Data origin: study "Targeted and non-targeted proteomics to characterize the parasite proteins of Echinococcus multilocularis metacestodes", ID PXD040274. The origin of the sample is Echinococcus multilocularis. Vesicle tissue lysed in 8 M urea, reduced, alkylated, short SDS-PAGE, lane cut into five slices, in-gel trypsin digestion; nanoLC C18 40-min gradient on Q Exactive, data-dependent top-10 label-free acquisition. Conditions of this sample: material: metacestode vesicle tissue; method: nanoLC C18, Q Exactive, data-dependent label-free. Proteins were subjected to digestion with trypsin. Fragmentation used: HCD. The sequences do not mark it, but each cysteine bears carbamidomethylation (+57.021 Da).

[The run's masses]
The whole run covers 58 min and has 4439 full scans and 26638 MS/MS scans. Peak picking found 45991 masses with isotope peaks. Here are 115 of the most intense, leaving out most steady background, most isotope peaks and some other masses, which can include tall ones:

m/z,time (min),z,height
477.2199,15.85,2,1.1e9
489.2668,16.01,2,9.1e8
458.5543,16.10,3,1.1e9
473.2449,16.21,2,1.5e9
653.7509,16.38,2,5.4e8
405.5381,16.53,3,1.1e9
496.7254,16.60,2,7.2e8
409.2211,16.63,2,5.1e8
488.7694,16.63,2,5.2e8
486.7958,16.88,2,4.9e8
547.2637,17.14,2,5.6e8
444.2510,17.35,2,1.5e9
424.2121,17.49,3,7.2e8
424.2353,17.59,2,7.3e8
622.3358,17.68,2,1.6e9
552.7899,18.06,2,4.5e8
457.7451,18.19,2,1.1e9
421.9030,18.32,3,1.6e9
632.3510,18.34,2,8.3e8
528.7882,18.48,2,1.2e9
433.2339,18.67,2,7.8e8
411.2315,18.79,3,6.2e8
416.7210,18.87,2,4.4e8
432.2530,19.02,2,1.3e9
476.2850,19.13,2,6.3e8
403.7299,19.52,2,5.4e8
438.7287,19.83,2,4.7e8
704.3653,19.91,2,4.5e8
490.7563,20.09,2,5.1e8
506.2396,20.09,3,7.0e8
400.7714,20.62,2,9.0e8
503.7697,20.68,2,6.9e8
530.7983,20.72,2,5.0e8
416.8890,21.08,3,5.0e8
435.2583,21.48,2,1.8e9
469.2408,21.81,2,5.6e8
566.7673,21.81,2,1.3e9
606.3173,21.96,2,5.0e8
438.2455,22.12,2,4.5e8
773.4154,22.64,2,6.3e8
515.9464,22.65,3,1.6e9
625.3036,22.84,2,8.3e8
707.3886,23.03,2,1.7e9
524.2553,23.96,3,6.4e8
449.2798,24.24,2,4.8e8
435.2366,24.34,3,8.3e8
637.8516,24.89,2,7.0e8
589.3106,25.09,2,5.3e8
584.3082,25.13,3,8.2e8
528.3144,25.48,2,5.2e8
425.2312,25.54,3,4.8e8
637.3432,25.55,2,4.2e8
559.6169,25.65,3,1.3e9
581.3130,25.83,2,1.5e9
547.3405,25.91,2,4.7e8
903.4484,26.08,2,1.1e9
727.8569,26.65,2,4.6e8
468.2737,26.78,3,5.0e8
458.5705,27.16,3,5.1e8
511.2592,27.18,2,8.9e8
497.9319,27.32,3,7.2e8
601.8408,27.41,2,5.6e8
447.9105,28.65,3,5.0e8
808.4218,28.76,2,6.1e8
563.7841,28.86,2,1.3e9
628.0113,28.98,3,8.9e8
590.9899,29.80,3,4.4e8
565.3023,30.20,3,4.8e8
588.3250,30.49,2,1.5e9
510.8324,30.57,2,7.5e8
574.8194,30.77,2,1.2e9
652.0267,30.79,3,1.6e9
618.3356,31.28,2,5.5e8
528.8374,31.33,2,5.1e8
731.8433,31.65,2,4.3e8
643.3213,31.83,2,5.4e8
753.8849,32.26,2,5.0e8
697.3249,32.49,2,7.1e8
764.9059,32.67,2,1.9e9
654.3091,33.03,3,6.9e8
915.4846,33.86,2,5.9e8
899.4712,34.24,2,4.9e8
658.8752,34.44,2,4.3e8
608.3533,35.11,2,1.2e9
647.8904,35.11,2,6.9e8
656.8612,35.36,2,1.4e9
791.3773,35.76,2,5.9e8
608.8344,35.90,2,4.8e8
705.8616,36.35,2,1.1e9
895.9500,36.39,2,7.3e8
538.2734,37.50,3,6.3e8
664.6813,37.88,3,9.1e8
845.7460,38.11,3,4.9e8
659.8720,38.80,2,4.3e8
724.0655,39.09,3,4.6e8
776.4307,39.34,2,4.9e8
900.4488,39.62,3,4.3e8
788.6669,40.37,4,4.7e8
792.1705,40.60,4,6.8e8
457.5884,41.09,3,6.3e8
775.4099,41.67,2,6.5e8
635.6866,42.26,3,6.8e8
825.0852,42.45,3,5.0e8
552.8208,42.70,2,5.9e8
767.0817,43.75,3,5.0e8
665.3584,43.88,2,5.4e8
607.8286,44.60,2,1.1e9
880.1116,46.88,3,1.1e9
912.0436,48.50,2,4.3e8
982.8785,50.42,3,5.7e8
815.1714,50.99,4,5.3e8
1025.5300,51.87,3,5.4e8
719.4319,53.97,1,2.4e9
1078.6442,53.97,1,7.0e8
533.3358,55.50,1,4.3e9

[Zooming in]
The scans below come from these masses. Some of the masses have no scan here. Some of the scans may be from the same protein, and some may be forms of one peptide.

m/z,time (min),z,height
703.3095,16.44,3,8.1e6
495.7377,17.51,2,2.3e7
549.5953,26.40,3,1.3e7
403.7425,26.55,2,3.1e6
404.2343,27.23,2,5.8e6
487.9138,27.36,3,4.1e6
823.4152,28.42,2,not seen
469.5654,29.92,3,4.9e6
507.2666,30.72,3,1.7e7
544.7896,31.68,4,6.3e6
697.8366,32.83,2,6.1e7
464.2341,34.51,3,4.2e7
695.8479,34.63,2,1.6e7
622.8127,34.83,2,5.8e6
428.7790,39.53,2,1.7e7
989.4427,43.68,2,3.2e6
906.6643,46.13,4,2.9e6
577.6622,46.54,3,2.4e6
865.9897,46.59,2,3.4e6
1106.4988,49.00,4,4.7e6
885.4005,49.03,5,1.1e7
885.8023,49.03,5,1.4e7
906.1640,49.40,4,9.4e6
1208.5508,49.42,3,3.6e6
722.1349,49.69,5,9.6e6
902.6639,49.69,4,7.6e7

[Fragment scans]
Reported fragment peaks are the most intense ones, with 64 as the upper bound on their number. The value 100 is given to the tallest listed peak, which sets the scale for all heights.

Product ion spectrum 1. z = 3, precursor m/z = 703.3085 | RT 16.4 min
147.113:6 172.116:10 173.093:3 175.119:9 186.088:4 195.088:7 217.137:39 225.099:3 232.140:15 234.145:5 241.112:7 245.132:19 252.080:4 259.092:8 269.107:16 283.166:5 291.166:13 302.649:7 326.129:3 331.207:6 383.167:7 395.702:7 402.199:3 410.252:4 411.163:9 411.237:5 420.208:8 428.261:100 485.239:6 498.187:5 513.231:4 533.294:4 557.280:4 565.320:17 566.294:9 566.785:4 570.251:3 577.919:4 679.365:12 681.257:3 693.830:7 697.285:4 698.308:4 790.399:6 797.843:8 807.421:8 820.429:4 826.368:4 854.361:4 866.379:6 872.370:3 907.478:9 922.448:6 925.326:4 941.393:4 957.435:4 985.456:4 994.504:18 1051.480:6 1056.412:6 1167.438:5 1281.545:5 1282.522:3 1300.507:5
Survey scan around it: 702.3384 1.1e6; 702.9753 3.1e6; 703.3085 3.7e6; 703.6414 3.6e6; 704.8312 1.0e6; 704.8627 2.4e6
Peak annotations: -
Peptide matches: no reliable match

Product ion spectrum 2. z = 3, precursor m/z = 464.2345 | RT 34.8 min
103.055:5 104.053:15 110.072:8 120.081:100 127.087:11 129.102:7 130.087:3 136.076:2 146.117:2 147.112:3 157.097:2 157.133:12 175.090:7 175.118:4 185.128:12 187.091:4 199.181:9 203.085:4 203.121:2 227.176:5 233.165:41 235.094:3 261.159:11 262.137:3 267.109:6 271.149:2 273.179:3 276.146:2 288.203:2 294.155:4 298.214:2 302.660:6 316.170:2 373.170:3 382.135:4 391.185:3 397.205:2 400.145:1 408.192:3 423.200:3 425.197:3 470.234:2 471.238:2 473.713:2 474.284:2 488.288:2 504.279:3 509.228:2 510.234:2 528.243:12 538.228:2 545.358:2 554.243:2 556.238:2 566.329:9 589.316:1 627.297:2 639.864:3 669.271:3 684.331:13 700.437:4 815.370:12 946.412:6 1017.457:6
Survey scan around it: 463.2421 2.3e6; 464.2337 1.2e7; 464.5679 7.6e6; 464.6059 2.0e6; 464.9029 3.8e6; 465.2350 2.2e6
Peak annotations:
147.112,y(1)
262.137,y(2)
391.185,y(3)
528.243,y(4)
627.297,y(5)
684.331,y(6)
815.370,y(7)
408.192,y(7)^2
946.412,y(8)
473.713,y(8)^2
1017.457,y(9)
509.228,y(9)^2
261.159,b(2)
129.102,y(1)-H2O
130.087,y(1)-NH3
373.170,y(3)-H2O
187.091,y(3)-H2O^2
510.234,y(4)-H2O
233.165,a(2)
157.097,internal-GV
157.133,internal-LA-CO
175.090,internal-AM-CO
185.128,internal-LA
199.181,internal-LL-CO
203.085,internal-AM
227.176,internal-LL
267.109,internal-HE
294.155,internal-GVH
298.214,internal-LLA
316.170,internal-LAM
382.135,internal-HED
423.200,internal-GVHE
425.197,internal-MGVH
104.053,imm(M)
110.072,imm(H)
120.081,imm(F)
Peptide matches:
1. FLLAMMGVHEDK	0.99

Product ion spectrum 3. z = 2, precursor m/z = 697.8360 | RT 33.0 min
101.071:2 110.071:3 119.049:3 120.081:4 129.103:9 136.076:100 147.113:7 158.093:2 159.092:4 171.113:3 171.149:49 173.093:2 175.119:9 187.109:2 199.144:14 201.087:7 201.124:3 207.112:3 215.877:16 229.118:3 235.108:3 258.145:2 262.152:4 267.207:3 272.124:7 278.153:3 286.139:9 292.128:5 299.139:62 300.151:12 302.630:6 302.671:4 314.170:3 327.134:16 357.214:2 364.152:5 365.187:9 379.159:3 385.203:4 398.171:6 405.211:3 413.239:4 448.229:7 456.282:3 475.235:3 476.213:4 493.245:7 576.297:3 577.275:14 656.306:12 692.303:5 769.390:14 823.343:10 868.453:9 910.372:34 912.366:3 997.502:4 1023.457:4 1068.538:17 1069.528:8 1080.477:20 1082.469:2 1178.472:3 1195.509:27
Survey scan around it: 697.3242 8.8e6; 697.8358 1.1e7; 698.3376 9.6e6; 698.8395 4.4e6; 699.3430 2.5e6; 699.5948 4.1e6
Peak annotations:
147.113,y(1)
278.153,y(2)
365.187,y(3)
493.245,y(4)
656.306,y(5)
769.390,y(6)
385.203,y(6)^2
868.453,y(7)
997.502,y(8)
1068.538,y(9)
327.134,b(2)
398.171,b(3)
129.103,y(1)-H2O
475.235,y(4)-H2O
476.213,y(4)-NH3
299.139,a(2)
173.093,internal-AE-CO
201.087,internal-AE
201.124,internal-EV-CO
207.112,internal-YA-CO
229.118,internal-EV
235.108,internal-YA
292.128,internal-YQ
364.152,internal-YAE
379.159,internal-YQS
405.211,internal-LYQ
413.239,internal-AEVL
101.071,imm(Q)
136.076,imm(Y)
Peptide matches:
1. YYAEVLYQSMK	0.99
Probably co-isolated: VVDGLSMDEWSR [z=2] - y(1) 175.119, b(2) 199.144, y(2) 262.152, b(3) 314.170, y(3) 448.229, y(4) 577.275, y(5) 692.303, y(6) 823.343, y(7) 910.372, y(8) 1023.457, y(9) 1080.477, y(10) 1195.509

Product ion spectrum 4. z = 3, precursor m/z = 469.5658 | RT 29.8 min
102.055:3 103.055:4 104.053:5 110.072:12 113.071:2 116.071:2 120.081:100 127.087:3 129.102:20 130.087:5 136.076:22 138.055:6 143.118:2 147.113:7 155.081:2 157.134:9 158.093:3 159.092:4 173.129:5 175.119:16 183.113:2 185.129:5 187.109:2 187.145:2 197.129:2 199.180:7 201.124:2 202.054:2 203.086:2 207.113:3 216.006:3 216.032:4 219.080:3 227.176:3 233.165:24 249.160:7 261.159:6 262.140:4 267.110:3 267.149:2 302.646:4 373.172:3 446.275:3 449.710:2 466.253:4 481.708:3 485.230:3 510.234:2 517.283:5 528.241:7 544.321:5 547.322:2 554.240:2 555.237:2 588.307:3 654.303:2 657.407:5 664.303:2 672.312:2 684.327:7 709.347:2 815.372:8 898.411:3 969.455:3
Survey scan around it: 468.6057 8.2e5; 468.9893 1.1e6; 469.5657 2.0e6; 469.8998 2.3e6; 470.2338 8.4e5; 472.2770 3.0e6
Relative to scan 2, this peptide measures about 15.99 Da heavier. Recurring here: scan 2's b(2), y(1), y(2), y(4), y(6) and y(7). Moved by the same mass, divided by the ion's charge: that scan's y(8)^2 to 481.708.
Peak annotations:
147.113,y(1)
262.140,y(2)
528.241,y(4)
684.327,y(6)
815.372,y(7)
481.708,y(8)^2
261.159,b(2)
129.102,y(1)-H2O
130.087,y(1)-NH3
373.172,y(3)-H2O
510.234,y(4)-H2O
898.411,y(8)-CH4SO
449.710,y(8)-CH4SO^2
233.165,a(2)
157.134,internal-LA-CO
185.129,internal-LA
199.180,internal-LL-CO
219.080,internal-AM(ox)
227.176,internal-LL
267.110,internal-HE
102.055,imm(E)
104.053,imm(M)
110.072,imm(H)
120.081,imm(F)
Peptide matches:
1. FLLAM(ox)MGVHEDK	0.95

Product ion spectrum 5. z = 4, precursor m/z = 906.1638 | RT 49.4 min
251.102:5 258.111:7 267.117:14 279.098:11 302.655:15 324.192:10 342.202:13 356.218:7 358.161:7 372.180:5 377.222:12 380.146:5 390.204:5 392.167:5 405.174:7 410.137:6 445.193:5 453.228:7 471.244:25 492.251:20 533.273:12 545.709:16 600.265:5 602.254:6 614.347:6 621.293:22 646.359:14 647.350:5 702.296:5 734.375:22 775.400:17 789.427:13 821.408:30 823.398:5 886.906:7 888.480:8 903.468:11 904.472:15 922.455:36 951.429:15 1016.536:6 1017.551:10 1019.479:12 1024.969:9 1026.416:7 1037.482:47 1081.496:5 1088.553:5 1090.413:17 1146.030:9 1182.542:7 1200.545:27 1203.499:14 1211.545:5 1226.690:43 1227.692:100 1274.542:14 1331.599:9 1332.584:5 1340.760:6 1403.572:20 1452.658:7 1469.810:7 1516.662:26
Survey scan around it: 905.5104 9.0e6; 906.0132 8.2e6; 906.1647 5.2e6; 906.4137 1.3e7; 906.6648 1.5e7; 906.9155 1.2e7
Peak annotations:
377.222,y(3)
492.251,y(4)
621.293,y(5)
734.375,y(6)
821.408,y(7)
922.455,y(8)
1037.482,y(9)
1200.545,y(10)
1331.599,y(11)
392.167,b(3)
600.265,b(5)
1090.413,b(9)
545.709,b(9)^2
1203.499,b(10)
602.254,b(10)^2
1274.542,b(11)
1403.572,b(12)
702.296,b(12)^2
1516.662,b(13)
886.906,b(15)^2
951.429,b(16)^2
1024.969,b(17)^2
1081.496,b(18)^2
1146.030,b(19)^2
1211.545,b(20)^2
1019.479,y(9)-H2O
1182.542,y(10)-H2O
445.193,b(4)-H2O
1026.416,b(9)-CH4SO
1452.658,b(13)-CH4SO
251.102,internal-YD-CO
258.111,internal-QE
279.098,internal-YD
358.161,internal-LED
380.146,internal-YDT
390.204,internal-EFL
410.137,internal-MYD
453.228,internal-IMAH
533.273,internal-KQEF
Peptide matches:
1. M(ox)IMAHCNTDLAEIKQEFLEMYDTSLEDMVK	0.60
2. MIM(ox)AHCNTDLAEIKQEFLEMYDTSLEDMVK	0.35
Probably co-isolated: EVIELPLLNPELFQR [z=2] - b(3) 342.202, b(4) 471.244, y(6) 789.427, y(7) 903.468, y(10) 1226.690

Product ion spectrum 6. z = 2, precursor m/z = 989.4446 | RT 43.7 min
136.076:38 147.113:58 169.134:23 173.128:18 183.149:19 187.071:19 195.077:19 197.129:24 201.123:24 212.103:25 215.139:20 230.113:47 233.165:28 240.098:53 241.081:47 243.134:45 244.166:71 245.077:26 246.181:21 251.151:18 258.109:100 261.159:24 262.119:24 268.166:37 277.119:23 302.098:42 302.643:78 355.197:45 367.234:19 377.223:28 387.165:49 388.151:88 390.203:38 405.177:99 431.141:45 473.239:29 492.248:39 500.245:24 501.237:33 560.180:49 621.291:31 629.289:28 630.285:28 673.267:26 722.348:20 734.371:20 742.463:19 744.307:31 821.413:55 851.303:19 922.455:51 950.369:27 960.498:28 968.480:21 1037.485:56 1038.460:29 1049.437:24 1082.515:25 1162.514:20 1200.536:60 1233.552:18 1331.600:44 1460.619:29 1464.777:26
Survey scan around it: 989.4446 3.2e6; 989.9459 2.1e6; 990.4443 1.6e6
Peak annotations:
147.113,y(1)
246.181,y(2)
377.223,y(3)
492.248,y(4)
621.291,y(5)
734.371,y(6)
821.413,y(7)
922.455,y(8)
1037.485,y(9)
1200.536,y(10)
1331.600,y(11)
1460.619,y(12)
258.109,b(2)
405.177,b(3)
240.098,b(2)-H2O
241.081,b(2)-NH3
387.165,b(3)-H2O
388.151,b(3)-NH3
500.245,b(4)-H2O
501.237,b(4)-NH3
629.289,b(5)-H2O
630.285,b(5)-NH3
230.113,a(2)
173.128,internal-SL-CO
201.123,internal-SL
215.139,internal-LE-CO
233.165,internal-FL-CO
243.134,internal-LE
245.077,internal-ED
261.159,internal-FL
277.119,internal-EF
390.203,internal-EFL
136.076,imm(Y)
Peptide matches:
1. QEFLEMYDTSLEDMVK	0.99

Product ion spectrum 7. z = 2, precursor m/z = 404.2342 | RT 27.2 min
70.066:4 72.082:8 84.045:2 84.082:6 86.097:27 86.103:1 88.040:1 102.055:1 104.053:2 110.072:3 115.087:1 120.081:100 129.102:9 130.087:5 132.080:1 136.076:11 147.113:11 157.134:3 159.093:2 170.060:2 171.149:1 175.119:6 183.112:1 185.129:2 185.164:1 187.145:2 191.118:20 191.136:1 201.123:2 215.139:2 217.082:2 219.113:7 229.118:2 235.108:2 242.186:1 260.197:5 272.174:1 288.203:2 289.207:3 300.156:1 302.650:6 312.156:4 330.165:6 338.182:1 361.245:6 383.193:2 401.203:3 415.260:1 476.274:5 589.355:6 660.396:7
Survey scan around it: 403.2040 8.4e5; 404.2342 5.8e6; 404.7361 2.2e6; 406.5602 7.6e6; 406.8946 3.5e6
Peak annotations:
147.113,y(1)
260.197,y(2)
361.245,y(3)
476.274,y(4)
589.355,y(5)
660.396,y(6)
219.113,b(2)
129.102,y(1)-H2O
130.087,y(1)-NH3
242.186,y(2)-H2O
191.118,a(2)
157.134,internal-AI-CO
185.129,internal-AI
187.145,internal-TL-CO
201.123,internal-ID-CO
215.139,internal-TL
217.082,internal-DT
229.118,internal-ID
300.156,internal-AID
312.156,internal-IDT-H2O
330.165,internal-IDT
401.203,internal-AIDT
84.082,imm(K-NH3)
86.097,imm(L/I)
88.040,imm(D)
120.081,imm(F)
Peptide matches:
1. FAIDTLK	0.99

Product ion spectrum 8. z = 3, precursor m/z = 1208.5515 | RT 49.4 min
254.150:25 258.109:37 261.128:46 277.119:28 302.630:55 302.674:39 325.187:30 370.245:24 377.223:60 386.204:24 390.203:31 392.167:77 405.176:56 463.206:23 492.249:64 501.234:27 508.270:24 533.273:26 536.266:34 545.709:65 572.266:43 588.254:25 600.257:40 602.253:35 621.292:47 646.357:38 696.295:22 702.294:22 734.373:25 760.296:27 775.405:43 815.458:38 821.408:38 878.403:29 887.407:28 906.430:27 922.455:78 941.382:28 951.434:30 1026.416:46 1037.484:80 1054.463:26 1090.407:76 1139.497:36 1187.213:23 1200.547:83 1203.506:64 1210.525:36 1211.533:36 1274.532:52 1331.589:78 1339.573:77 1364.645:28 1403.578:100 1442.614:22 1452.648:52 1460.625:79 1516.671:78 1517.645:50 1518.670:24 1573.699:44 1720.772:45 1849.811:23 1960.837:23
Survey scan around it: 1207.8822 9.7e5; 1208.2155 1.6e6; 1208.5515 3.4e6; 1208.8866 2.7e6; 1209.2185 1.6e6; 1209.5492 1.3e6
Peak annotations:
377.223,y(3)
492.249,y(4)
621.292,y(5)
734.373,y(6)
821.408,y(7)
922.455,y(8)
1037.484,y(9)
1200.547,y(10)
1331.589,y(11)
1460.625,y(12)
1573.699,y(13)
1720.772,y(14)
1849.811,y(15)
261.128,b(2)
392.167,b(3)
463.206,b(4)
600.257,b(5)
760.296,b(6)
1090.407,b(9)
545.709,b(9)^2
1203.506,b(10)
602.253,b(10)^2
1274.532,b(11)
1403.578,b(12)
702.294,b(12)^2
1516.671,b(13)
951.434,b(16)^2
1442.614,y(12)-H2O
1960.837,y(16)-NH3
536.266,b(5)-CH4SO
696.295,b(6)-CH4SO
1026.416,b(9)-CH4SO
1139.497,b(10)-CH4SO
1339.573,b(12)-CH4SO
878.403,b(15)-NH3^2
572.266,a(5)
258.109,internal-QE
277.119,internal-EF
370.245,internal-IKQ
386.204,internal-KQE
390.203,internal-EFL
405.176,internal-QEF
533.273,internal-KQEF
Peptide matches:
1. M(ox)IMAHCNTDLAEIKQEFLEMYDTSLEDMVK selected as M+2	0.98

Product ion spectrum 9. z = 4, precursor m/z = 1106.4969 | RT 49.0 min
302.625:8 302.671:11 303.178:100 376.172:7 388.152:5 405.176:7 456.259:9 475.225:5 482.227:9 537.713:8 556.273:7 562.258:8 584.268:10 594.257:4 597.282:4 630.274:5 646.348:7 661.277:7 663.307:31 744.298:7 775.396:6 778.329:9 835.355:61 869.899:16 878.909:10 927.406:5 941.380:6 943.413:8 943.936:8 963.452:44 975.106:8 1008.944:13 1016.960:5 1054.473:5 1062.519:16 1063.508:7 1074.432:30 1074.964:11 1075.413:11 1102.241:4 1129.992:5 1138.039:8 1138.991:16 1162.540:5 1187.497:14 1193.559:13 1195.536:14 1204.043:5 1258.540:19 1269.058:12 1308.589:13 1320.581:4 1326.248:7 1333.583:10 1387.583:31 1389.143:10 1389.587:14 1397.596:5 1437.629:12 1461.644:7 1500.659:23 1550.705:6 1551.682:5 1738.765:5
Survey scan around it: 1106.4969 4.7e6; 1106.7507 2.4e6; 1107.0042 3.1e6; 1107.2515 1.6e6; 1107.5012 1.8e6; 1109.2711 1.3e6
Peak annotations:
303.178,y(2)
475.225,y(4)
562.258,y(5)
663.307,y(6)
778.329,y(7)
835.355,y(8)
963.452,y(9)
482.227,y(9)^2
1062.519,y(10)
1193.559,y(11)
597.282,y(11)^2
1308.589,y(12)
1437.629,y(13)
1550.705,y(14)
1738.765,y(16)
869.899,y(16)^2
927.406,y(17)^2
1008.944,y(18)^2
1138.991,y(20)^2
1195.536,y(21)^2
1269.058,y(22)^2
1333.583,y(23)^2
1397.596,y(24)^2
1461.644,y(25)^2
376.172,b(3)
584.268,b(5)
744.298,b(6)
1074.432,b(9)
537.713,b(9)^2
1187.497,b(10)
594.257,b(10)^2
1258.540,b(11)
1387.583,b(12)
1500.659,b(13)
878.909,b(15)^2
1016.960,b(17)^2
1138.039,b(19)^2
1129.992,y(20)-H2O^2
941.380,b(8)-H2O
556.273,a(5)
405.176,internal-QEF
Peptide matches:
1. MIMAHCNTDLAEIKQEFLEMYDTSLEDMVKGDTSGDQR selected as M+1	0.98

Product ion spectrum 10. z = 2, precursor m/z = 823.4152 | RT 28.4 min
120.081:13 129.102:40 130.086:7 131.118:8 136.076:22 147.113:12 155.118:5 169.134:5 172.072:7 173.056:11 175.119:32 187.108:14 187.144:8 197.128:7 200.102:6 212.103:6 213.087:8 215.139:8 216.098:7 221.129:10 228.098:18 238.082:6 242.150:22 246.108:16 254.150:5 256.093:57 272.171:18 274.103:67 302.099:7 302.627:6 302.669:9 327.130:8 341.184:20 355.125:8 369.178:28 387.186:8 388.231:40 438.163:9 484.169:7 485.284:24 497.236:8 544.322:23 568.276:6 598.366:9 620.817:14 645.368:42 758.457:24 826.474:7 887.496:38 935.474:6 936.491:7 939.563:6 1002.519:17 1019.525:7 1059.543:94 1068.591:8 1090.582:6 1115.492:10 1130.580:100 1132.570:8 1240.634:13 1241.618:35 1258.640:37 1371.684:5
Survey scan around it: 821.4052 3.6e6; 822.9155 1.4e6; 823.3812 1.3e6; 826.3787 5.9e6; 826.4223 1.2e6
Peak annotations:
175.119,y(1)
388.231,y(4)
544.322,y(6)
645.368,y(7)
758.457,y(8)
887.496,y(9)
1002.519,y(10)
1059.543,y(11)
1130.580,y(12)
1258.640,y(13)
173.056,b(2)
274.103,b(3)
387.186,b(4)
1240.634,y(13)-H2O
1241.618,y(13)-NH3
620.817,y(13)-H2O^2
256.093,b(3)-H2O
369.178,b(4)-H2O
497.236,b(5)-H2O
568.276,b(6)-H2O
246.108,a(3)
187.144,internal-TI-CO
197.128,internal-TI-H2O
200.102,internal-QA
215.139,internal-TI
242.150,internal-IQ
302.099,internal-GDE
Peptide matches:
1. DGTIQAGDEITGVGGVR selected as M+1	0.99

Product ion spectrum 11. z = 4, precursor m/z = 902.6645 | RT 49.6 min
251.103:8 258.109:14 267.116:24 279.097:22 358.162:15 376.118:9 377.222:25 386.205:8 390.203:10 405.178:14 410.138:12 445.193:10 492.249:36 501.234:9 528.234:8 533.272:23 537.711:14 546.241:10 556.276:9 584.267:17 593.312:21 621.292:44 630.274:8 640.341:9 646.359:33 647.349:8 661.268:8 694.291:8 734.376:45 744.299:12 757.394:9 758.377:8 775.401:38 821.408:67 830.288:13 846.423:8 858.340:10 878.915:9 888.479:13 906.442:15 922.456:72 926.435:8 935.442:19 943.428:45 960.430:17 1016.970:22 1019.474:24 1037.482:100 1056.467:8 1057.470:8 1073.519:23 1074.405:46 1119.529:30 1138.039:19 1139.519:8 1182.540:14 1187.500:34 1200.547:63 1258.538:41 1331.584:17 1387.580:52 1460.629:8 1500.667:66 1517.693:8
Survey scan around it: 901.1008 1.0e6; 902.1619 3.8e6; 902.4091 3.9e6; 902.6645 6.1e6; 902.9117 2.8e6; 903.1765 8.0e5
Peak annotations:
377.222,y(3)
492.249,y(4)
621.292,y(5)
734.376,y(6)
821.408,y(7)
922.456,y(8)
1037.482,y(9)
1200.547,y(10)
1331.584,y(11)
1460.629,y(12)
584.267,b(5)
744.299,b(6)
858.340,b(7)
537.711,b(9)^2
1187.500,b(10)
1258.538,b(11)
1387.580,b(12)
694.291,b(12)^2
1500.667,b(13)
878.915,b(15)^2
943.428,b(16)^2
1016.970,b(17)^2
1073.519,b(18)^2
1138.039,b(19)^2
1019.474,y(9)-H2O
1182.540,y(10)-H2O
358.162,b(3)-H2O
556.276,a(5)
251.103,internal-YD-CO
258.109,internal-QE
279.097,internal-YD
376.118,internal-EDM
386.205,internal-KQE
390.203,internal-EFL
405.178,internal-QEF
410.138,internal-MYD
445.193,internal-SLED
533.272,internal-KQEF
Peptide matches:
1. MIMAHCNTDLAEIKQEFLEMYDTSLEDMVK selected as M+2	0.99

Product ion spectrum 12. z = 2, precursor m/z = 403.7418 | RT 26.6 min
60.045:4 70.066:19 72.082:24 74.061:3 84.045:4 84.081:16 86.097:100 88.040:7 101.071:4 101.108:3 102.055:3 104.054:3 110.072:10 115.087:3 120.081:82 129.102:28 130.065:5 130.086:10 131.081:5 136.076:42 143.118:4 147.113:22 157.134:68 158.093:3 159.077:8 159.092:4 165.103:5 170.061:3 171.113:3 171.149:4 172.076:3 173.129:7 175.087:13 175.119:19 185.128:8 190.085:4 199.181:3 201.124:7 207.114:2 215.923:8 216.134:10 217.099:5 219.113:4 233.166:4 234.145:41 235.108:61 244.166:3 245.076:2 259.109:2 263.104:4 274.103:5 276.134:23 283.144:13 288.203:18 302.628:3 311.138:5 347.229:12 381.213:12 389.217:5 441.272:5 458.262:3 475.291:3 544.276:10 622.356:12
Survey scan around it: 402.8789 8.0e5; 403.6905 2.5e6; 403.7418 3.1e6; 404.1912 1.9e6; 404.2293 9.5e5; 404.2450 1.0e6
Peak annotations:
147.113,y(1)
234.145,y(2)
347.229,y(3)
475.291,y(4)
622.356,y(5)
185.128,b(2)
129.102,y(1)-H2O
130.086,y(1)-NH3
216.134,y(2)-H2O
458.262,y(4)-NH3
157.134,a(2)
173.129,internal-LS-CO
201.124,internal-LS
276.134,internal-FQ
389.217,internal-IFQ
60.045,imm(S)
84.045,imm(Q-NH3)
84.081,imm(K-NH3)
86.097,imm(L/I)
101.071,imm(Q)
101.108,imm(K)
120.081,imm(F)
Peptide matches:
1. AIFQLSK	0.99

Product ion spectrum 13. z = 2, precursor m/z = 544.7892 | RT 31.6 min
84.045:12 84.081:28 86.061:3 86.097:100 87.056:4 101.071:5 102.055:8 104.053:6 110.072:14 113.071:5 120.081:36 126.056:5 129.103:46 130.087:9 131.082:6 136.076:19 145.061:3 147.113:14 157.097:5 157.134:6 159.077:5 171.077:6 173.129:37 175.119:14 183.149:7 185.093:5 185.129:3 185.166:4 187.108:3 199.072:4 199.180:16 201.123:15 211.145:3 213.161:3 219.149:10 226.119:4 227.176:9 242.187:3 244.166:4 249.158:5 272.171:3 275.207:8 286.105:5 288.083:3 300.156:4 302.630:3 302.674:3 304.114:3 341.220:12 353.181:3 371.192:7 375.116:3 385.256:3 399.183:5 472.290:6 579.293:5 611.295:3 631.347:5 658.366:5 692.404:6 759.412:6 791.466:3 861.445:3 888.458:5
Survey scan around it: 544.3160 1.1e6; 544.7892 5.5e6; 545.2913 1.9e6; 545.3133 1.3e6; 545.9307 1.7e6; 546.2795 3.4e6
Peak annotations:
175.119,y(1)
385.256,y(3)
472.290,y(4)
658.366,y(5)
759.412,y(6)
888.458,y(7)
201.123,b(2)
173.129,a(2)
84.045,imm(E-H2O)
86.097,imm(L/I)
102.055,imm(E)
Peptide matches:
1. SLETWSPLR	0.99

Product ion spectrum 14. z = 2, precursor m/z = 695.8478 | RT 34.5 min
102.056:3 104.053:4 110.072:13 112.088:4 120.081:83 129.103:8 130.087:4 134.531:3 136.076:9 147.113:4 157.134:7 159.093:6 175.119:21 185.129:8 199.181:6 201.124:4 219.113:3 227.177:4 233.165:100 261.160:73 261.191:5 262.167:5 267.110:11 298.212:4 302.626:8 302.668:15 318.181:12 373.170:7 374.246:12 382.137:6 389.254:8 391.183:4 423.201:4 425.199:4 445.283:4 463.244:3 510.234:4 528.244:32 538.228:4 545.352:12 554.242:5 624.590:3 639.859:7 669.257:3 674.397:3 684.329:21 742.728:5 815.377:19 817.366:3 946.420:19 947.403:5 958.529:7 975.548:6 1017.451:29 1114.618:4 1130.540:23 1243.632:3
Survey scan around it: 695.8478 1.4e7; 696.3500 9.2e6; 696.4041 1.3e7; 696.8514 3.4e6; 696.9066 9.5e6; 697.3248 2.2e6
The same neutral mass as scan 2, at another charge and at about the same time. Shared peaks include scan 2's b(2), y(1), y(3), y(4), y(6), y(7), y(8) and y(9).
Peak annotations:
147.113,y(1)
391.183,y(3)
528.244,y(4)
684.329,y(6)
815.377,y(7)
946.420,y(8)
1017.451,y(9)
1130.540,y(10)
1243.632,y(11)
261.160,b(2)
374.246,b(3)
445.283,b(4)
129.103,y(1)-H2O
130.087,y(1)-NH3
373.170,y(3)-H2O
510.234,y(4)-H2O
233.165,a(2)
157.134,internal-LA-CO
185.129,internal-LA
199.181,internal-LL-CO
227.177,internal-LL
267.110,internal-HE
298.212,internal-LLA
382.137,internal-HED
423.201,internal-GVHE
425.199,internal-MGVH
102.056,imm(E)
104.053,imm(M)
110.072,imm(H)
120.081,imm(F)
Peptide matches:
1. FLLAMMGVHEDK	0.99

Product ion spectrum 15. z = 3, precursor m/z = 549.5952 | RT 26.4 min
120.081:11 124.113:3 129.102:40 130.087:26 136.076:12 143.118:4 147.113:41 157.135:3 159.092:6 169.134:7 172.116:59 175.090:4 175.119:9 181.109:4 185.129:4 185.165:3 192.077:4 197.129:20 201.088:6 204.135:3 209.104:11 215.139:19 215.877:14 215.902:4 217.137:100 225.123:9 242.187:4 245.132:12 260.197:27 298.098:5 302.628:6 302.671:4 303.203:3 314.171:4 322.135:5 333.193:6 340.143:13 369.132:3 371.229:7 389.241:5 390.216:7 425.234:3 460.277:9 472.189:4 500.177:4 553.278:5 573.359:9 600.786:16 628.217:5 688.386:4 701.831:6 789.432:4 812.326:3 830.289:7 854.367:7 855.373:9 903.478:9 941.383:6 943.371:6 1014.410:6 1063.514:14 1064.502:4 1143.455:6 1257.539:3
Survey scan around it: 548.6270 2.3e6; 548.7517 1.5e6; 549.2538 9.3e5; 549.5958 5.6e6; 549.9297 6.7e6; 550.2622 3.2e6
Peak annotations:
147.113,y(1)
260.197,y(2)
389.241,y(3)
460.277,y(4)
573.359,y(5)
688.386,y(6)
789.432,y(7)
903.478,y(8)
1063.514,y(9)
600.786,y(10)^2
701.831,y(12)^2
245.132,b(2)
129.102,y(1)-H2O
130.087,y(1)-NH3
242.187,y(2)-H2O
371.229,y(3)-H2O
941.383,b(8)-H2O
217.137,a(2)
157.135,internal-LA-CO
181.109,internal-AH-CO
185.129,internal-LA
201.088,internal-AE
209.104,internal-AH
298.098,internal-HC
314.171,internal-LAE
340.143,internal-MAH
369.132,internal-AHC
500.177,internal-MAHC
Peptide matches:
1. MIMAHCNTDLAEIK	0.99

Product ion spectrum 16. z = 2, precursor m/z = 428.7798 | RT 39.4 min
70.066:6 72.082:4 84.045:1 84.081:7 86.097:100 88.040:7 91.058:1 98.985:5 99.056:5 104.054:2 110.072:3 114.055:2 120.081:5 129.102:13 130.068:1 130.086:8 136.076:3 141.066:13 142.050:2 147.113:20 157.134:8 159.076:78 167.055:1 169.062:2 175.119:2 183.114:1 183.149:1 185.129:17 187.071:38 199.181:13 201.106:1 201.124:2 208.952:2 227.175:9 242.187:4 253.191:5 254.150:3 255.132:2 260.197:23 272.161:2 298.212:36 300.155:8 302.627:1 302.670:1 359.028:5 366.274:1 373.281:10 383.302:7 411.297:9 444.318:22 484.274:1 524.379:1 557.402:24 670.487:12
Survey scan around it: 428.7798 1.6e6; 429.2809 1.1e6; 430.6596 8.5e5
Peak annotations:
147.113,y(1)
260.197,y(2)
373.281,y(3)
444.318,y(4)
557.402,y(5)
670.487,y(6)
187.071,b(2)
300.155,b(3)
484.274,b(5)
129.102,y(1)-H2O
130.086,y(1)-NH3
242.187,y(2)-H2O
169.062,b(2)-H2O
88.040,a(1)
159.076,a(2)
272.161,a(3)
157.134,internal-AL-CO
185.129,internal-AL
199.181,internal-LL-CO
227.175,internal-LL
298.212,internal-ALL
411.297,internal-LLAL
84.081,imm(K-NH3)
86.097,imm(L/I)
Peptide matches:
1. DALLALLK	0.99

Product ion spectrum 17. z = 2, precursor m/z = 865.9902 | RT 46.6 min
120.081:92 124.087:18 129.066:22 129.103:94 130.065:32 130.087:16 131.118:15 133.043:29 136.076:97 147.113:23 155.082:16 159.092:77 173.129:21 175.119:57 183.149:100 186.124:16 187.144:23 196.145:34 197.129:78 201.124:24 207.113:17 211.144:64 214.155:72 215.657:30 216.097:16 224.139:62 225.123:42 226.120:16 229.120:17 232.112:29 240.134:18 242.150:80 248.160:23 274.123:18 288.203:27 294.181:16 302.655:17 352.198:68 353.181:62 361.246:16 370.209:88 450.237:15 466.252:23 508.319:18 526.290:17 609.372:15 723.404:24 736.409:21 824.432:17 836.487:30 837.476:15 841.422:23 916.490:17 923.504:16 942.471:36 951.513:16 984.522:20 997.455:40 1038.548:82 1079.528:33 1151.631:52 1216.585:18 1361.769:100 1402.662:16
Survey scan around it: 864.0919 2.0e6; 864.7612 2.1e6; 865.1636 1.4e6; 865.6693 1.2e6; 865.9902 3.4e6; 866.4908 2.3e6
Peak annotations:
147.113,y(1)
248.160,y(2)
361.246,y(3)
508.319,y(4)
723.404,y(6)
836.487,y(7)
951.513,y(8)
1038.548,y(9)
1151.631,y(10)
1361.769,y(12)
242.150,b(2)
370.209,b(3)
129.103,y(1)-H2O
130.087,y(1)-NH3
736.409,y(13)-H2O^2
224.139,b(2)-H2O
225.123,b(2)-NH3
352.198,b(3)-H2O
353.181,b(3)-NH3
450.237,b(4)-NH3
214.155,a(2)
173.129,internal-IS-CO
183.149,internal-PI-CO
201.124,internal-IS
211.144,internal-PI
216.097,internal-NT
226.120,internal-QP
229.120,internal-DL
526.290,internal-PIISD
120.081,imm(F)
Peptide matches:
1. QLQPIISDLNTFLTK	0.99

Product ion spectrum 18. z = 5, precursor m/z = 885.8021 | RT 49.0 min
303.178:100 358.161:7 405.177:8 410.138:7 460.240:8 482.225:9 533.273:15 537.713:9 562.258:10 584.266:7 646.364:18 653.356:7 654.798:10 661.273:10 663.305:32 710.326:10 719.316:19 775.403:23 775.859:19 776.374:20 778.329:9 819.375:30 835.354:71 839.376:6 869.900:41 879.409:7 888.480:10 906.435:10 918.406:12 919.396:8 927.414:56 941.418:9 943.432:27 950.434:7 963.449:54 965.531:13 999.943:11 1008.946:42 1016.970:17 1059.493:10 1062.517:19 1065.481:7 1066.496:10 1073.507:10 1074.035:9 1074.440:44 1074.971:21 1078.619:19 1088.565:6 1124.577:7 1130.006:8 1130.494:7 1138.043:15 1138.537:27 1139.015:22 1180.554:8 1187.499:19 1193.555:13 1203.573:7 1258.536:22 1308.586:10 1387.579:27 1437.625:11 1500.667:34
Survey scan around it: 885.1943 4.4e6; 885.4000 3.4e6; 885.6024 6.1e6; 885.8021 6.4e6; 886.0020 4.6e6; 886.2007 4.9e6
Peak annotations:
303.178,y(2)
562.258,y(5)
663.305,y(6)
778.329,y(7)
835.354,y(8)
963.449,y(9)
482.225,y(9)^2
1062.517,y(10)
1193.555,y(11)
1308.586,y(12)
654.798,y(12)^2
1437.625,y(13)
719.316,y(13)^2
775.859,y(14)^2
819.375,y(15)^2
869.900,y(16)^2
927.414,y(17)^2
1008.946,y(18)^2
584.266,b(5)
537.713,b(9)^2
1187.499,b(10)
1258.536,b(11)
1387.579,b(12)
1500.667,b(13)
943.432,b(16)^2
1016.970,b(17)^2
1073.507,b(18)^2
1138.043,b(19)^2
918.406,y(17)-H2O^2
999.943,y(18)-H2O^2
358.161,b(3)-H2O
405.177,internal-QEF
410.138,internal-MYD
533.273,internal-KQEF
1138.537,b(19)^2 iso1
Peptide matches:
1. MIMAHCNTDLAEIKQEFLEMYDTSLEDMVKGDTSGDQR selected as M+3	0.99

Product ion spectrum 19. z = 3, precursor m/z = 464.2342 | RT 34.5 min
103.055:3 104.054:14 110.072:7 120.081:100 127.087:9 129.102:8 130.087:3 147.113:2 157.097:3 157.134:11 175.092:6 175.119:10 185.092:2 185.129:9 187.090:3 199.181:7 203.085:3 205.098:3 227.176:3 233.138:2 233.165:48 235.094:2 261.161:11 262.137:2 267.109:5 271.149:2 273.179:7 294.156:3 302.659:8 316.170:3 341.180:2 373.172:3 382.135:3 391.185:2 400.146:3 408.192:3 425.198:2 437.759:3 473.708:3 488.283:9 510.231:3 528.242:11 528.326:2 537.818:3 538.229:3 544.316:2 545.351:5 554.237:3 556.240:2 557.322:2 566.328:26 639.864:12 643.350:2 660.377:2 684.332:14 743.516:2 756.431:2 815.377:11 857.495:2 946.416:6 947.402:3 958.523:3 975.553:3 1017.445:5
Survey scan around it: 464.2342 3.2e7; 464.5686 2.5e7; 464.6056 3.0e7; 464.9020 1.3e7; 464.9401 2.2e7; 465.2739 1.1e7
Same neutral mass as scan 14, in a different charge state and at about the same time. Recurring here: scan 14's b(2), y(1), y(3), y(4), y(6), y(7), y(8) and y(9).
Peak annotations:
147.113,y(1)
262.137,y(2)
391.185,y(3)
528.242,y(4)
684.332,y(6)
815.377,y(7)
408.192,y(7)^2
946.416,y(8)
473.708,y(8)^2
1017.445,y(9)
261.161,b(2)
129.102,y(1)-H2O
130.087,y(1)-NH3
373.172,y(3)-H2O
187.090,y(3)-H2O^2
510.231,y(4)-H2O
233.165,a(2)
157.097,internal-GV
157.134,internal-LA-CO
175.092,internal-AM-CO
185.129,internal-LA
199.181,internal-LL-CO
203.085,internal-AM
227.176,internal-LL
267.109,internal-HE
294.156,internal-GVH
316.170,internal-LAM
382.135,internal-HED
425.198,internal-MGVH
104.054,imm(M)
110.072,imm(H)
120.081,imm(F)
Peptide matches:
1. FLLAMMGVHEDK	0.99

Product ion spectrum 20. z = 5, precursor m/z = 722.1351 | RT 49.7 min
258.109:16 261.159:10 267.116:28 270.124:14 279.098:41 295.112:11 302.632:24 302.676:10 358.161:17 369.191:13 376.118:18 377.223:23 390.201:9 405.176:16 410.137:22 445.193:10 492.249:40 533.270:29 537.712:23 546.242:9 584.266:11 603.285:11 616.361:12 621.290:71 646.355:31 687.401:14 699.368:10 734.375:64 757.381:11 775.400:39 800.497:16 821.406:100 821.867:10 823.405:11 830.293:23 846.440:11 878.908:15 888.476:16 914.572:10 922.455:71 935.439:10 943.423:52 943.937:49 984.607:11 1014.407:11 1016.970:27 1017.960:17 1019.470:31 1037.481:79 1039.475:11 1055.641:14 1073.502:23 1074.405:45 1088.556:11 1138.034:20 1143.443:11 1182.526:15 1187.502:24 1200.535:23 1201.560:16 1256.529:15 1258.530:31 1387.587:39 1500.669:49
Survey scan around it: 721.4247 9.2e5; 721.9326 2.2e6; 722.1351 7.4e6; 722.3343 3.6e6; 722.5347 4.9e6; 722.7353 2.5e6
Peak annotations:
377.223,y(3)
492.249,y(4)
621.290,y(5)
734.375,y(6)
821.406,y(7)
922.455,y(8)
1037.481,y(9)
1200.535,y(10)
584.266,b(5)
1074.405,b(9)
537.712,b(9)^2
1187.502,b(10)
1258.530,b(11)
1387.587,b(12)
1500.669,b(13)
878.908,b(15)^2
943.423,b(16)^2
1016.970,b(17)^2
1073.502,b(18)^2
1138.034,b(19)^2
603.285,y(5)-H2O
302.632,y(5)-NH3^2
1019.470,y(9)-H2O
1182.526,y(10)-H2O
1201.560,y(20)-NH3^2
358.161,b(3)-H2O
258.109,internal-QE
261.159,internal-FL
267.116,internal-MY-CO
279.098,internal-YD
295.112,internal-MY
376.118,internal-EDM
390.201,internal-EFL
405.176,internal-QEF
410.137,internal-MYD
445.193,internal-SLED
533.270,internal-KQEF
Peptide matches:
1. MIMAHCNTDLAEIKQEFLEMYDTSLEDMVK selected as M+1	0.99

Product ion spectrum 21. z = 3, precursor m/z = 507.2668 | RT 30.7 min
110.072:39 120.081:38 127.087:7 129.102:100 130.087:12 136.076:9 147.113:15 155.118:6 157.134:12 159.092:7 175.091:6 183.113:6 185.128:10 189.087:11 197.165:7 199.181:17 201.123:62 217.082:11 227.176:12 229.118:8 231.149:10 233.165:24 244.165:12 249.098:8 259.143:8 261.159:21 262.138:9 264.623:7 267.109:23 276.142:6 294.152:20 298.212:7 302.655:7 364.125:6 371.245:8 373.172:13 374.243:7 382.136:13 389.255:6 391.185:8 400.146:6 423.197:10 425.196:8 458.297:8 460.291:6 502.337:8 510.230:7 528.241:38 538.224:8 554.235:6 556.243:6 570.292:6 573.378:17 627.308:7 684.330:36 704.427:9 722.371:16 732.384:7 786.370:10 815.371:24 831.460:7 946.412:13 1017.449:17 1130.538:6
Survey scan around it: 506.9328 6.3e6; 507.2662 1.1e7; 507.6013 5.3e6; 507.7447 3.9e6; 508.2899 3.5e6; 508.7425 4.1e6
Peak annotations:
147.113,y(1)
262.138,y(2)
391.185,y(3)
528.241,y(4)
264.623,y(4)^2
627.308,y(5)
684.330,y(6)
815.371,y(7)
946.412,y(8)
1017.449,y(9)
1130.538,y(10)
389.255,b(3)
502.337,b(4)
573.378,b(5)
704.427,b(6)
129.102,y(1)-H2O
130.087,y(1)-NH3
373.172,y(3)-H2O
510.230,y(4)-H2O
259.143,b(2)-NH3
371.245,b(3)-H2O
298.212,internal-LLA
364.125,internal-HED-H2O
374.243,internal-FLL
382.136,internal-HED
423.197,internal-GVHE
425.196,internal-MGVH
110.072,imm(H)
120.081,imm(F)
Peptide matches:
1. KFLLAMMGVHEDK selected as M+1	0.99

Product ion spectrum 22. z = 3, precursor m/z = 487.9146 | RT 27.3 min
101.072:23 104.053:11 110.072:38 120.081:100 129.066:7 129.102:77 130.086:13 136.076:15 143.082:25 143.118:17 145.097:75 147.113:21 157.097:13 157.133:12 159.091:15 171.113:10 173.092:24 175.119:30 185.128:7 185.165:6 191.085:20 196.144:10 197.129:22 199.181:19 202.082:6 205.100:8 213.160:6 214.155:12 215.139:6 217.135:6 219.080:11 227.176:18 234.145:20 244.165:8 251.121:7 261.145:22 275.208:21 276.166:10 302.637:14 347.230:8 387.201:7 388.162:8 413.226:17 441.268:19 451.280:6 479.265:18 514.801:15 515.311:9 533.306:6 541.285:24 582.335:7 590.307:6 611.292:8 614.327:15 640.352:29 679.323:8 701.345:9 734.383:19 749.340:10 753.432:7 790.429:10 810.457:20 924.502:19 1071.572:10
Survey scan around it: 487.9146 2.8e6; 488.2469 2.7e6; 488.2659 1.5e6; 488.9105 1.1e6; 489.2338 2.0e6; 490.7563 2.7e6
Peak annotations:
175.119,y(1)
276.166,y(2)
413.226,y(3)
541.285,y(4)
640.352,y(5)
753.432,y(6)
810.457,y(7)
924.502,y(8)
1071.572,y(9)
173.092,b(2)
145.097,a(2)
101.072,imm(Q)
104.053,imm(M)
110.072,imm(H)
120.081,imm(F)
Peptide matches:
1. TASMFNGLVQHTR	0.99

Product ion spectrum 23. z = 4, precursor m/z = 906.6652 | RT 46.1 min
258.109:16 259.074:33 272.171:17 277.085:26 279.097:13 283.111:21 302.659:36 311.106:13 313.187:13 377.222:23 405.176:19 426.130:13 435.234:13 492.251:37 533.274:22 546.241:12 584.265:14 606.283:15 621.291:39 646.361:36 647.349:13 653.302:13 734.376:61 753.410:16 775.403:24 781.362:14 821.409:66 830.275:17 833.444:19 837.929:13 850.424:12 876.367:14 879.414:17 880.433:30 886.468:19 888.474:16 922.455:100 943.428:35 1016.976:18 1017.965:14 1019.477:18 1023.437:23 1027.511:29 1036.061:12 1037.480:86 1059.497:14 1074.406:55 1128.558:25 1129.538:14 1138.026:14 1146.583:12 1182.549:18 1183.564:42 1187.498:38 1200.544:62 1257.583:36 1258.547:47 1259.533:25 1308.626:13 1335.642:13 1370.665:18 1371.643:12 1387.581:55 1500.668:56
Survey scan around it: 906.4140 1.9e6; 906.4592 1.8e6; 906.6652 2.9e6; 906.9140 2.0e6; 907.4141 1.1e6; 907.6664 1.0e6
Peak annotations:
377.222,y(3)
492.251,y(4)
621.291,y(5)
734.376,y(6)
821.409,y(7)
922.455,y(8)
1037.480,y(9)
1200.544,y(10)
1182.549,y(19)^2
584.265,b(5)
1074.406,b(9)
1187.498,b(10)
1258.547,b(11)
1387.581,b(12)
1500.668,b(13)
943.428,b(16)^2
1016.976,b(17)^2
1138.026,b(19)^2
1019.477,y(9)-H2O
258.109,internal-QE
259.074,internal-EM(ox)-H2O
277.085,internal-EM(ox)
279.097,internal-YD
283.111,internal-M(ox)Y-CO
311.106,internal-M(ox)Y
405.176,internal-QEF
426.130,internal-M(ox)YD
533.274,internal-KQEF
Peptide matches:
1. MIMAHCNTDLAEIKQEFLEM(ox)YDTSLEDMVK selected as M+2	0.99

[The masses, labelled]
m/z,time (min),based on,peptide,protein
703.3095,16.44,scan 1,unknown,-
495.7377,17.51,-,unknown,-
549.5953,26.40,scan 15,MIMAHCNTDLAEIK,Annexin (A0A087W210)
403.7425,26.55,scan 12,AIFQLSK,PRKCA-binding protein (A0A068Y3A5)
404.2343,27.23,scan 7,FAIDTLK,PRKCA-binding protein (A0A068Y3A5)
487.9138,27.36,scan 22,TASMFNGLVQHTR,PRKCA-binding protein (A0A068Y3A5)
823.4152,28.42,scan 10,DGTIQAGDEITGVGGVR selected as M+1,PRKCA-binding protein (A0A068Y3A5)
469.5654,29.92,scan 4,FLLAM(ox)MGVHEDK,Annexin (A0A087W210)
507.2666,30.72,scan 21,KFLLAMMGVHEDK selected as M+1,Annexin (A0A087W210)
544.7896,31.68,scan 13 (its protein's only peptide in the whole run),SLETWSPLR,Chromatin assembly factor 1 subunit b (A0A068Y5B3) (rests on one peptide)
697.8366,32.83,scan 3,YYAEVLYQSMK,Annexin (A0A087W210)
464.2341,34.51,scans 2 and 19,FLLAMMGVHEDK,Annexin (A0A087W210)
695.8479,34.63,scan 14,FLLAMMGVHEDK,Annexin (A0A087W210)
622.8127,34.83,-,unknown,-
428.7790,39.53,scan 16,DALLALLK,Annexin (A0A087W210)
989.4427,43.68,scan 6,QEFLEMYDTSLEDMVK,Annexin (A0A087W210)
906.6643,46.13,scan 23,MIMAHCNTDLAEIKQEFLEM(ox)YDTSLEDMVK selected as M+2,Annexin (A0A087W210)
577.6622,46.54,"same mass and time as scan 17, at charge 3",QLQPIISDLNTFLTK,PRKCA-binding protein (A0A068Y3A5)
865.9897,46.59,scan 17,QLQPIISDLNTFLTK,PRKCA-binding protein (A0A068Y3A5)
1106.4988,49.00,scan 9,MIMAHCNTDLAEIKQEFLEMYDTSLEDMVKGDTSGDQR selected as M+1,Annexin (A0A087W210)
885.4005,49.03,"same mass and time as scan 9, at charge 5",MIMAHCNTDLAEIKQEFLEMYDTSLEDMVKGDTSGDQR selected as M+1,Annexin (A0A087W210)
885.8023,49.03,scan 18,MIMAHCNTDLAEIKQEFLEMYDTSLEDMVKGDTSGDQR selected as M+3,Annexin (A0A087W210)
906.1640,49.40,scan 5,M(ox)IMAHCNTDLAEIKQEFLEMYDTSLEDMVK (site uncertain),Annexin (A0A087W210)
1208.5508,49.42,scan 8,M(ox)IMAHCNTDLAEIKQEFLEMYDTSLEDMVK selected as M+2,Annexin (A0A087W210)
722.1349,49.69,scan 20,MIMAHCNTDLAEIKQEFLEMYDTSLEDMVK selected as M+1,Annexin (A0A087W210)
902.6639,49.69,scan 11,MIMAHCNTDLAEIKQEFLEMYDTSLEDMVK selected as M+2,Annexin (A0A087W210)

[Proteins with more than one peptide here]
- Scans 2, 3, 4, 5, 6, 8, 9, 11, 14, 15, 16, 18, 19, 20, 21 and 23: 8 peptides of Annexin (EmuJ_000244000, A0A087W210). These scans cover residues 236-243, 251-261 and 273-323 of its 323 residues.
- Scans 7, 10, 12, 17 and 22: 5 peptides of PRKCA-binding protein (A0A068Y3A5). These scans cover residues 59-75, 157-169, 174-180 and 218-239 of its 328 residues.